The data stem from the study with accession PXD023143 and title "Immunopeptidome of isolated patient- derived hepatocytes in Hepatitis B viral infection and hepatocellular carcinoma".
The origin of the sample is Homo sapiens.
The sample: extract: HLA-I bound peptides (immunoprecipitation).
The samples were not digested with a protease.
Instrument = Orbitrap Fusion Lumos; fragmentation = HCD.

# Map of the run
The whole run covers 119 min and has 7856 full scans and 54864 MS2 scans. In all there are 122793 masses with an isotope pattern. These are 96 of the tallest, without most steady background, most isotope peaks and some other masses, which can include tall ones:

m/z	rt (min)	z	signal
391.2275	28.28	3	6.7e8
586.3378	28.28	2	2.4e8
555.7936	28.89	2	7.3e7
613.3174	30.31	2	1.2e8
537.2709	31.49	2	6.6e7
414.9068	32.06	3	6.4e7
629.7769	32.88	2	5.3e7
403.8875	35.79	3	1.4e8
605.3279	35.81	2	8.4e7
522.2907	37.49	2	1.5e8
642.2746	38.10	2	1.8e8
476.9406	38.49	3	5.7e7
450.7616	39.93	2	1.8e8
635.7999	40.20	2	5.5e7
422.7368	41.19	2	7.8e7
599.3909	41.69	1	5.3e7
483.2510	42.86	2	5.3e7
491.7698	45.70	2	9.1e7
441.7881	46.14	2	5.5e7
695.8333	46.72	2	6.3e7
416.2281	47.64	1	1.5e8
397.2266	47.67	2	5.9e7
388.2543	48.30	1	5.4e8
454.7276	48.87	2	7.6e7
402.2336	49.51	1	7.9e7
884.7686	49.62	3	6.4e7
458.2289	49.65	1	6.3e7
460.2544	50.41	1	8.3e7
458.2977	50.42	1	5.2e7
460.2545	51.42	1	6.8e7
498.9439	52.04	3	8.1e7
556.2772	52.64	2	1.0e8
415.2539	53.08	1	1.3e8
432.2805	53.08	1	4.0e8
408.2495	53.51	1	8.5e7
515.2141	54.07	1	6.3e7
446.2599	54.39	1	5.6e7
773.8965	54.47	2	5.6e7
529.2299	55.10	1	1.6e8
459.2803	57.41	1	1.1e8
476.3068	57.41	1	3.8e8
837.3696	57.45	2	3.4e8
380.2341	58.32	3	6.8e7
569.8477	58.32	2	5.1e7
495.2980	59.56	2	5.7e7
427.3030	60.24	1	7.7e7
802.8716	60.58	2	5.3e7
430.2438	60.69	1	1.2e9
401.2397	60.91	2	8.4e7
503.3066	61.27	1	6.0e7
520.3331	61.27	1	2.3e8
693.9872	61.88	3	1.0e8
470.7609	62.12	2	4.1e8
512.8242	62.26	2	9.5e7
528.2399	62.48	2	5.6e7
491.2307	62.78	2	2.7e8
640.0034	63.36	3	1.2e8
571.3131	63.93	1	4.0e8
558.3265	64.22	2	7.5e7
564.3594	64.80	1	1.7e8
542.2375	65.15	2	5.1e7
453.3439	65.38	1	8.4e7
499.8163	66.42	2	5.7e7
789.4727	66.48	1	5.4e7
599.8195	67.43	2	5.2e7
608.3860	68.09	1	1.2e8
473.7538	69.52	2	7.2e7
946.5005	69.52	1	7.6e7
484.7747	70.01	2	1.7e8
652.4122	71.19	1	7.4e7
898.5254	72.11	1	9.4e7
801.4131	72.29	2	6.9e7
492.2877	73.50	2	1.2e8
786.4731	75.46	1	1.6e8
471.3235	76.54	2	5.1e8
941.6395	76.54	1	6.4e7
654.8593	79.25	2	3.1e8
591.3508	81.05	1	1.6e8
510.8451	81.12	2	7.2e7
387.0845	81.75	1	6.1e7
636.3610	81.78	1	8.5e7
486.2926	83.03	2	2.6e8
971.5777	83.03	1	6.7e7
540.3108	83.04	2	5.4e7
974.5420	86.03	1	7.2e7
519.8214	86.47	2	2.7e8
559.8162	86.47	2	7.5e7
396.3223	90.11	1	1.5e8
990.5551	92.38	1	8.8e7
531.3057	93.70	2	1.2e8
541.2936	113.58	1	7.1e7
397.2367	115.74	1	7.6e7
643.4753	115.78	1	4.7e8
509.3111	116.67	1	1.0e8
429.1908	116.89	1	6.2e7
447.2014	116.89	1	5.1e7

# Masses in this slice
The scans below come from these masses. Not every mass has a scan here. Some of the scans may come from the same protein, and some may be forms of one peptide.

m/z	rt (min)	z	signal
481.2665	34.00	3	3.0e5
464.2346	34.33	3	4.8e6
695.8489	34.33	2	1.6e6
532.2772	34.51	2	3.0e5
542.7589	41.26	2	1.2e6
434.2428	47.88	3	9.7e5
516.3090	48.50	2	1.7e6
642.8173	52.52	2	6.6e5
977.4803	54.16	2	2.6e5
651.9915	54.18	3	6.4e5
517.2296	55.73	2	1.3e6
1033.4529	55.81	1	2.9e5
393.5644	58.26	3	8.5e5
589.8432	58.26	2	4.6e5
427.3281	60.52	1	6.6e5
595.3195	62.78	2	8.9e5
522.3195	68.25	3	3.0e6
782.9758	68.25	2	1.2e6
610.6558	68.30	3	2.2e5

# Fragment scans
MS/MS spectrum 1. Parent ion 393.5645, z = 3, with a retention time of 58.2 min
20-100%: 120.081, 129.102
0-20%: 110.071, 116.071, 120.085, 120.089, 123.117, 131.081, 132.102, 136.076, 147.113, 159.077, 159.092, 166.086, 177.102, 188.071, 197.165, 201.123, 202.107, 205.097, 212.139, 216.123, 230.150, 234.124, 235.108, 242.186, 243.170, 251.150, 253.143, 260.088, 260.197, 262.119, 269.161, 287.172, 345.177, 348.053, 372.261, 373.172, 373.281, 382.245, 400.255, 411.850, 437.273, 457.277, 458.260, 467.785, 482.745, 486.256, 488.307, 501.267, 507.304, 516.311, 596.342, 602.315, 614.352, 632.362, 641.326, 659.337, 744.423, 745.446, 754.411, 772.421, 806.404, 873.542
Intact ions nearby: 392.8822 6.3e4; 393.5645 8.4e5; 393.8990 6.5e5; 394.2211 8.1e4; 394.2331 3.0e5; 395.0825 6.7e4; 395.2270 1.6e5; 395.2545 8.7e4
Hits:
#1 FGTKLGSDIKL (prob. 0.99)
Annotation:
ion	m/z
immonium F	120.08
int. GT-CO	131.08
y1	132.10
int. GT	159.08
a2	177.10
b2	205.10
int. TK-H2O	212.14
int. TK	230.15
y2-H2O	242.19
y2-NH3	243.17
int. GSD	260.09
y2	260.20
int. GTK-H2O	269.16
int. GTK	287.17
int. LGSD	373.17
y3	373.28
int. GTKL	400.26
y8++	437.27
y4	488.31
y10-H2O++	507.30
y10++	516.31
y6-H2O	614.35
y6	632.36
y7	745.45
b8	806.40
y8	873.54

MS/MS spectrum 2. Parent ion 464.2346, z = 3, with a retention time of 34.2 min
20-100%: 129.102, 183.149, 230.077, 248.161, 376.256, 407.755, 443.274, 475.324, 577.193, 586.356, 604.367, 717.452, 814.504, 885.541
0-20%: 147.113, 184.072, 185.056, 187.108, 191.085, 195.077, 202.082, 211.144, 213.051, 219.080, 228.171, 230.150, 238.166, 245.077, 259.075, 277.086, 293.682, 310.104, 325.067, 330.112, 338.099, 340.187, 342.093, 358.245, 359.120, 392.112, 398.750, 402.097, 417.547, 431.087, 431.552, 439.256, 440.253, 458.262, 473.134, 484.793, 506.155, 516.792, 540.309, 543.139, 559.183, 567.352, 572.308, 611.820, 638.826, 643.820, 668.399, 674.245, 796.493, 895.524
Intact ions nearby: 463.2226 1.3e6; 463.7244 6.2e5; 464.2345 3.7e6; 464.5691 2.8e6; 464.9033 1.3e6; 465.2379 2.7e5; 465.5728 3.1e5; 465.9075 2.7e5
Hits:
#1 NDEM(+15.99)APIEVKTK (prob. 0.99)
Annotation:
ion	m/z
y1-H2O	129.10
y1	147.11
int. PI-CO	183.15
int. M(+15.99)A-CO	191.09
a2	202.08
int. PI	211.14
b2-NH3	213.05
int. M(+15.99)A	219.08
int. VK	228.17
b2	230.08
y2-H2O	230.15
y4++	238.17
int. DE	245.08
y2	248.16
int. EM(+15.99)-H2O	259.08
int. EM(+15.99)	277.09
y5-H2O++	293.68
int. PIE	340.19
b3-NH3	342.09
y3-H2O	358.25
b3	359.12
y3	376.26
int. DEM(+15.99)	392.11
y7-H2O++	398.75
y7++	407.76
int. PIEV	439.26
y8++	443.27
int. EVKT	458.26
y4	475.32
y9-CH4SO++	484.79
b4	506.16
y9++	516.79
b5-H2O	559.18
int. PIEVK	567.35
y10-H2O++	572.31
b5	577.19
y5-H2O	586.36
y5	604.37
y11++	638.83
int. PIEVKT	668.40
b6	674.25
y6	717.45
y7-H2O	796.49
y7	814.50
y8	885.54

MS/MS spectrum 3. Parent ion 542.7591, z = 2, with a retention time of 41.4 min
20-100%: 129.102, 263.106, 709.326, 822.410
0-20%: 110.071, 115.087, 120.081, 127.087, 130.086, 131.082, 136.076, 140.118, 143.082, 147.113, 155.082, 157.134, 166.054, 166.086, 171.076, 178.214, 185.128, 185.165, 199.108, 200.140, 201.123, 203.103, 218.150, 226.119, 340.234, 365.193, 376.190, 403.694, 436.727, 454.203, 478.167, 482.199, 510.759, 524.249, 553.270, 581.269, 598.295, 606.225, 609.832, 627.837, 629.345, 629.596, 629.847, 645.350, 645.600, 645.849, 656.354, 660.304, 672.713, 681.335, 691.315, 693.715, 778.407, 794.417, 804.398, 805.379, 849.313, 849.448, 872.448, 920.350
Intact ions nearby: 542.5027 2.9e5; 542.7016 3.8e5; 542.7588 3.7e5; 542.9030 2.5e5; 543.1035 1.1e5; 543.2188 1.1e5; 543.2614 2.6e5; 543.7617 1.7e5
Hits:
#1 TDQHVQLPM(+15.99) (prob. 0.99)
Annotation:
ion	m/z
immonium H	110.07
y1	166.05
y2-CH4SO	199.11
y2	263.11
int. QHV	365.19
y3	376.19
a4	454.20
b4	482.20
precursor-CH4SO++	510.76
a5	553.27
b5	581.27
a6	681.34
b6-H2O	691.32
b6	709.33
a7	794.42
b7-H2O	804.40
b7-NH3	805.38
b7	822.41

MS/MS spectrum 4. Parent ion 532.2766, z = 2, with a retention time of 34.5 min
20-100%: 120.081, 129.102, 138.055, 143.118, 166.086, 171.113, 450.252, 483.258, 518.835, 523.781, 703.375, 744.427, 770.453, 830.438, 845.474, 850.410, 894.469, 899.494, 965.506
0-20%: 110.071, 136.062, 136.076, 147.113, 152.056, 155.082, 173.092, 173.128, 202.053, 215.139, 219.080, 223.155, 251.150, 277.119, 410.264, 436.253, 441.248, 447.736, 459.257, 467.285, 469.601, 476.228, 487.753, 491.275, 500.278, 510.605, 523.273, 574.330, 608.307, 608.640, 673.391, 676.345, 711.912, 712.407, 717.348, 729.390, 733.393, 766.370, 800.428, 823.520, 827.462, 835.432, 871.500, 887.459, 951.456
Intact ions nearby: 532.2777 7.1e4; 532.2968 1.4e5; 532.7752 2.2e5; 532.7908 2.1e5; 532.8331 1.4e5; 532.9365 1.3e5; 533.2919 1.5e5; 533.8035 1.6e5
Hits:
#1 AM(+15.99)TAENLAVK (prob. 0.90)
Annotation:
ion	m/z
y1-H2O	129.10
y1	147.11
b2-CH4SO	155.08
b2	219.08
y9-H2O++	487.75
precursor-CH4SO++	500.28
precursor-H2O++	523.27
y6	673.39
y7	744.43
y8-H2O	827.46
y8	845.47
Apparently also in the isolation window: VAKRVSEEF, 2+, precursor 532.79. Ions: y1 166.09, b2 171.11, y6 766.37, b7 770.45, y7 894.47, b8 899.49, y8 965.51

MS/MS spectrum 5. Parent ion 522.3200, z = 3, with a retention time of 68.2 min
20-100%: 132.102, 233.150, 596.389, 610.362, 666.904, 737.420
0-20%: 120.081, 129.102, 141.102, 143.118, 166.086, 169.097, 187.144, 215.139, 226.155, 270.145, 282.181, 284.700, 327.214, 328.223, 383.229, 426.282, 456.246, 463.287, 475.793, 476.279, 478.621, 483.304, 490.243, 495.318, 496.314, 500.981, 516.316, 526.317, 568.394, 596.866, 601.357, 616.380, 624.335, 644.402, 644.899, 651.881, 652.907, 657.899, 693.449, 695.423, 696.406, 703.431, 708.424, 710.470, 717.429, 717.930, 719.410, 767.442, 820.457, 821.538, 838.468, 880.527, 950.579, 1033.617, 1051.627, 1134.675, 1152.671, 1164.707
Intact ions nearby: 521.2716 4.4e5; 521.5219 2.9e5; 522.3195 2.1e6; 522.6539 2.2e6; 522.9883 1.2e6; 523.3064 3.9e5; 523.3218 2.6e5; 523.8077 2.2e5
Hits:
#1 GLRVGIPKETPALTI (prob. 0.99)
Annotation:
ion	m/z
y1	132.10
int. PA-CO	141.10
a2	143.12
int. PA	169.10
y2-H2O	215.14
int. PK	226.16
y2	233.15
int. TPA	270.15
int. PAL	282.18
b3	327.21
y3-H2O	328.22
int. TPAL	383.23
b4	426.28
int. PKET	456.25
b9++	475.79
y9-H2O++	476.28
b5	483.30
y5-H2O	496.31
precursor-H2O+++	516.32
b10++	526.32
a6	568.39
b6	596.39
b12-H2O++	601.36
b12++	610.36
int. PKETPA	624.34
b13-H2O++	657.90
b13++	666.90
b14-H2O++	708.42
b14++	717.43
b14++ M+1	717.93
b8	821.54
b9	950.58
b10-H2O	1033.62
b10	1051.63

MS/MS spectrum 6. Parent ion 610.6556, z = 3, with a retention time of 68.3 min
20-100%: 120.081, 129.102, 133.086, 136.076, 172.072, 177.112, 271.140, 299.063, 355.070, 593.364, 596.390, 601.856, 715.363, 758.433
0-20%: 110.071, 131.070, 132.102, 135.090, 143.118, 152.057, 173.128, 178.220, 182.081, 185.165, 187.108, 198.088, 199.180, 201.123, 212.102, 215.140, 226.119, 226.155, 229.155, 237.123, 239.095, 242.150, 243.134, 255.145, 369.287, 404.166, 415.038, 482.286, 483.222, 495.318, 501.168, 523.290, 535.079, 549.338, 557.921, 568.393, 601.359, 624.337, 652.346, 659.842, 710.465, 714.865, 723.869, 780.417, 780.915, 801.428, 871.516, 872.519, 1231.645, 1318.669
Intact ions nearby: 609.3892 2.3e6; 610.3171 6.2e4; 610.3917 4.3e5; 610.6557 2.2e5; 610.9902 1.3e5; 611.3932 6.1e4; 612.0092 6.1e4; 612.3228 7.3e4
Hits:
#1 GNVLQSSSDAIYLARHV (prob. 0.99)
Annotation:
ion	m/z
immonium H	110.07
immonium Y	136.08
b2	172.07
y2	255.15
b3	271.14
y4	482.29
y12++	659.84
y13-H2O++	714.87
y13-NH3++	715.36
y13++	723.87
y6	758.43
y14++	780.42
y14++ M+1	780.92
y7	871.52
y7 M+1	872.52
y11	1231.65
y12	1318.67

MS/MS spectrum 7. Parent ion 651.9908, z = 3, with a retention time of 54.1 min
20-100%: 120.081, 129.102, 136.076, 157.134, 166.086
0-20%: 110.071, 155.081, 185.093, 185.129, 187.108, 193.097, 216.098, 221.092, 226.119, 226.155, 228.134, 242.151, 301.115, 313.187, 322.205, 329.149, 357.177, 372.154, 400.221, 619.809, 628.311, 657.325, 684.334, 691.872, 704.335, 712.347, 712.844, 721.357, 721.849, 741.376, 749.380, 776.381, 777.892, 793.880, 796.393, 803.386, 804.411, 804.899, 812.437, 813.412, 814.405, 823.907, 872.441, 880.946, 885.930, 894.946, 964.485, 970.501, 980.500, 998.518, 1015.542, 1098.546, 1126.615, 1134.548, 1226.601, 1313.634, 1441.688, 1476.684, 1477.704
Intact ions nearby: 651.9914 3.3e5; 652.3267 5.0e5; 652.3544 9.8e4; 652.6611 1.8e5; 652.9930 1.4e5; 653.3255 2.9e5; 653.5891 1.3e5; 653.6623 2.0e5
Hits:
#1 ALQSQQRWKAANDAGYF (prob. 0.98)
Annotation:
ion	m/z
immonium F	120.08
immonium Y	136.08
a2	157.13
y1	166.09
b2	185.13
int. GY-CO	193.10
int. QS	216.10
int. GY	221.09
int. LQ	242.15
int. AND	301.12
b3	313.19
y2	329.15
int. AAND	372.15
b4	400.22
y16+++	628.31
b12++	691.87
b13++	749.38
b14-NH3++	776.38
b15-H2O++	804.41
b15-NH3++	804.90
b7	812.44
b15++	813.41
b16-H2O++	885.93
b16++	894.95
b8-H2O	980.50
b8	998.52
b9	1126.62

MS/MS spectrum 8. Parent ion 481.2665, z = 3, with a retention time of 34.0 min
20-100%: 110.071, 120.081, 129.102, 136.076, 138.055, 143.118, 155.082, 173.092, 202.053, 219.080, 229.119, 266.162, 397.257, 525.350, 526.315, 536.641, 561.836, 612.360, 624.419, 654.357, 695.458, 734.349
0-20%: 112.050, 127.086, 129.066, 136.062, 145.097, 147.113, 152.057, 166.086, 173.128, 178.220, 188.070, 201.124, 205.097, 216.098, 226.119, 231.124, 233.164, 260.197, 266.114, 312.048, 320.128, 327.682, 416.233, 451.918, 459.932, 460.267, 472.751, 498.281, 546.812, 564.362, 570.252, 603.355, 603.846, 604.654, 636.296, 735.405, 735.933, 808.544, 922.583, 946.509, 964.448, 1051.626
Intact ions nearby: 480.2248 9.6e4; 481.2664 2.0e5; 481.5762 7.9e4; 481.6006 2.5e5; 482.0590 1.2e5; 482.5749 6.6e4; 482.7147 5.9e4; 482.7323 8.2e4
Relative to scan 4, this peptide measures about 378.24 Da heavier. Shared peaks include that scan's b2. Moved by the same mass: scan 4's y1 to 525.35 (y4 here), y6 to 1051.63 (y9 here).
Hits:
#1 AM(+15.99)TAENLAVKHKI (prob. 0.99)
Annotation:
ion	m/z
immonium H	110.07
b2-CH4SO	155.08
b2	219.08
y2	260.20
b3	320.13
y3	397.26
precursor-CH4SO+++	459.93
precursor-CH4SO+++ M+1	460.27
y4	525.35
y9++	526.32
y10++	561.84
b6-CH4SO	570.25
y11-H2O++	603.36
y11-NH3++	603.85
y11++	612.36
y5	624.42
y6	695.46
y7	808.54
y8	922.58
y9	1051.63

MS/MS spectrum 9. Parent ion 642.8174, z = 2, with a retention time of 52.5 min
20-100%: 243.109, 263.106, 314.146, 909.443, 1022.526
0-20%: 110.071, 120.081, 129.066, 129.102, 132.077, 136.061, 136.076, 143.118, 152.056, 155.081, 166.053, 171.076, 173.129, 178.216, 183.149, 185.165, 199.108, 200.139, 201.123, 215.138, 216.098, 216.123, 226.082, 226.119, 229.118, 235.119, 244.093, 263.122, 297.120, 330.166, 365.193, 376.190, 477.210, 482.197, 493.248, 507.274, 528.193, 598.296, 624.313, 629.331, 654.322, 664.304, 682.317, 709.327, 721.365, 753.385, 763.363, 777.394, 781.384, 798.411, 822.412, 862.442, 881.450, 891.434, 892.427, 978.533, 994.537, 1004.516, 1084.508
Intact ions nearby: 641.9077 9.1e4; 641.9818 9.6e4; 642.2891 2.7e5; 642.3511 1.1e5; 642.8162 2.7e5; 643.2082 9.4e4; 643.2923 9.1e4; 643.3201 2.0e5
Against scan 3, this peptide measures about 200.12 Da heavier. Recurring here: scan 3's y1, y2 and y3. Shifted by that mass: that scan's b4 to 682.32 (b6 here), b5 to 781.38 (b7 here), b6 to 909.44 (b8 here), b7 to 1022.53 (b9 here).
Hits:
#1 SLTDQHVQLPM(+15.99) (prob. 0.99)
Annotation:
ion	m/z
immonium H	110.07
y1	166.05
a2	173.13
y2-CH4SO	199.11
b2	201.12
int. LT	215.14
int. DQ-CO	216.10
int. DQ	244.09
y2	263.11
int. LTD	330.17
int. QHV	365.19
y3	376.19
int. TDQH	482.20
int. QHVQ	493.25
a6	654.32
b6-H2O	664.30
b6	682.32
a7	753.39
b7	781.38
a8	881.45
b8-H2O	891.43
b8	909.44
a9	994.54
b9-H2O	1004.52
b9	1022.53
y9	1084.51

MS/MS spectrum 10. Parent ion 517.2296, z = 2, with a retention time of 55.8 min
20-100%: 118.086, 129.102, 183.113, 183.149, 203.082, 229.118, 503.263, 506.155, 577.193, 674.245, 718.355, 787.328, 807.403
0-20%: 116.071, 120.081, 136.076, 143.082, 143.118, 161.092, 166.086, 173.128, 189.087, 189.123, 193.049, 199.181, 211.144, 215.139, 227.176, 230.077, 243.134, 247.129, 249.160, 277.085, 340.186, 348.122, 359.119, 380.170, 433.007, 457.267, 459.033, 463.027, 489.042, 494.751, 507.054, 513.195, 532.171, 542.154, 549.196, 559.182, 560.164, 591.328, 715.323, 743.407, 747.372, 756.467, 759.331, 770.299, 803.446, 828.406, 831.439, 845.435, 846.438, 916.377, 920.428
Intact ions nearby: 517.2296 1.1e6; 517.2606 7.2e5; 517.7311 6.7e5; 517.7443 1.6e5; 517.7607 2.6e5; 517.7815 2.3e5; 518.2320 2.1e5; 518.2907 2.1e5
Relative to scan 2, the neutral mass is about 357.24 Da lighter. The peaks in common include scan 2's b2, b3, b4, b5 and b6. Shifted by that mass: scan 2's y4 to 118.09 (y1 here), y5 to 247.13 (y2 here), y7 to 457.27 (y4 here).
Hits:
#1 NDEM(+15.99)APIEV (prob. 0.99)
Annotation:
ion	m/z
y1	118.09
y2-H2O	229.12
b2	230.08
y2	247.13
int. PIE	340.19
int. EM(+15.99)A	348.12
b3	359.12
y4	457.27
b4	506.16
b5-CH4SO	513.20
a5	549.20
b5-H2O	559.18
b5-NH3	560.16
b5	577.19
b6	674.25
a7	759.33
b7-NH3	770.30
b7	787.33
b8	916.38

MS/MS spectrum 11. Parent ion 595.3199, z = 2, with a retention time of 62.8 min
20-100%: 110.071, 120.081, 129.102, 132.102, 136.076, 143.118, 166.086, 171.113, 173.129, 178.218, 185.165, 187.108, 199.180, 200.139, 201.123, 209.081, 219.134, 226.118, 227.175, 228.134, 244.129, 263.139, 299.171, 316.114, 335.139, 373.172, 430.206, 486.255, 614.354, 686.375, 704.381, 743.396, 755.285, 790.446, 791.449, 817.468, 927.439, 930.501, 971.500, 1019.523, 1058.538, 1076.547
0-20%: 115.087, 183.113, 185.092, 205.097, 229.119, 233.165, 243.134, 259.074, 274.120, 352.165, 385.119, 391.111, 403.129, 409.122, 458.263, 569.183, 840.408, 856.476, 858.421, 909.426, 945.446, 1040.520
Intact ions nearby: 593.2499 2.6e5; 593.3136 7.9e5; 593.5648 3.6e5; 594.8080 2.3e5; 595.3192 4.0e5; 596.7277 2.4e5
Hits:
#1 LGSDIKLEDSL (prob. 0.99)
Annotation:
ion	m/z
y1	132.10
a2	143.12
b2	171.11
y2-H2O	201.12
y2	219.13
b4	373.17
a5	458.26
b5	486.26
b6	614.35
y6-H2O	686.38
y6	704.38
y7	817.47
b8	856.48
b9	971.50
y9	1019.52
b10-H2O	1040.52
b10	1058.54
y10	1076.55

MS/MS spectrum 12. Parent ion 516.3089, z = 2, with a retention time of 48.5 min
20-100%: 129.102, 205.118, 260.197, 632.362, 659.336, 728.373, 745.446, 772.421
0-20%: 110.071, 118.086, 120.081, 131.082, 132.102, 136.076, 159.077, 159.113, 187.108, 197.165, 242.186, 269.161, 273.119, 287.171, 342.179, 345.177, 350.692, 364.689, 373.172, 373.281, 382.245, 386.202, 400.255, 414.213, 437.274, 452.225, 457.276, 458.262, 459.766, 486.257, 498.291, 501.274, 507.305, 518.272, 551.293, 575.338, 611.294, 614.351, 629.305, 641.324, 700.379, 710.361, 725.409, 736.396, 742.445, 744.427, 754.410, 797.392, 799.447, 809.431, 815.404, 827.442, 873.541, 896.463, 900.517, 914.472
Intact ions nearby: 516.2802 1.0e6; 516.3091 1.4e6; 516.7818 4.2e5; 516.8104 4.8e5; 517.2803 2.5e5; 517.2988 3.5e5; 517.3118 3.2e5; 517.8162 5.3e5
Against scan 1, the neutral mass is about 147.07 Da lighter. Shared peaks include that scan's y1, y2, y3, y6, y7, y8 and y8++. Shifted by that mass: scan 1's b8 to 659.34 (b7 here).
Hits:
#1 GTKLGSDIKL (prob. 0.99)
Annotation:
ion	m/z
a2	131.08
y1	132.10
b2	159.08
y2-H2O	242.19
y2	260.20
b3-H2O	269.16
b3	287.17
int. LGSD	373.17
y3	373.28
b4-H2O	382.25
b4	400.26
y8++	437.27
b5	457.28
precursor-H2O++	507.31
y5	575.34
y6-H2O	614.35
y6	632.36
b7-H2O	641.32
b7	659.34
a8	744.43
y7	745.45
b8-H2O	754.41
b8	772.42
y8	873.54
b9	900.52
Apparently also in the isolation window: YLHSQVVSV, 2+, precursor 516.28. Ions: y1 118.09, y2 205.12, b3 414.21, b5 629.31, b6 728.37, b7 827.44, b8 914.47

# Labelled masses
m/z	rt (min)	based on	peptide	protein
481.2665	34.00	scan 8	AM(+15.99)TAENLAVKHKI	ACAA2
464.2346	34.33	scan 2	NDEM(+15.99)APIEVKTK	ACAA2
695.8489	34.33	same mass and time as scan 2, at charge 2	NDEM(+15.99)APIEVKTK	ACAA2
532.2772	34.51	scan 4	AM(+15.99)TAENLAVK	ACAA2
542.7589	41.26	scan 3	TDQHVQLPM(+15.99)	ACAA2
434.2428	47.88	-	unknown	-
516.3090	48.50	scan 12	GTKLGSDIKL	ACAA2
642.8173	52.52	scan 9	SLTDQHVQLPM(+15.99)	ACAA2
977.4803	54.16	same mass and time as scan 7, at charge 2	ALQSQQRWKAANDAGYF	ACAA2
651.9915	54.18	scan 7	ALQSQQRWKAANDAGYF	ACAA2
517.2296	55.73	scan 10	NDEM(+15.99)APIEV	ACAA2
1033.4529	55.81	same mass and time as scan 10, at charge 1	NDEM(+15.99)APIEV	ACAA2
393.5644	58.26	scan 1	FGTKLGSDIKL	ACAA2
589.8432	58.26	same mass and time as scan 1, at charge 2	FGTKLGSDIKL	ACAA2
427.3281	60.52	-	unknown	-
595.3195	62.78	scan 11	LGSDIKLEDSL	ACAA2
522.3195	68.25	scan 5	GLRVGIPKETPALTI	ACAA2
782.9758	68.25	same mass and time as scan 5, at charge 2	GLRVGIPKETPALTI	ACAA2
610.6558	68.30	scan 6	GNVLQSSSDAIYLARHV	ACAA2

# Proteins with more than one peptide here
- Scans 1, 2, 3, 4, 5, 6, 7, 8, 9, 10, 11 and 12: 12 peptides of 3-ketoacyl-CoA thiolase, mitochondrial (ACAA2, P42765). These scans cover residues 57-88, 134-148, 151-174 and 183-211 of its 397 residues.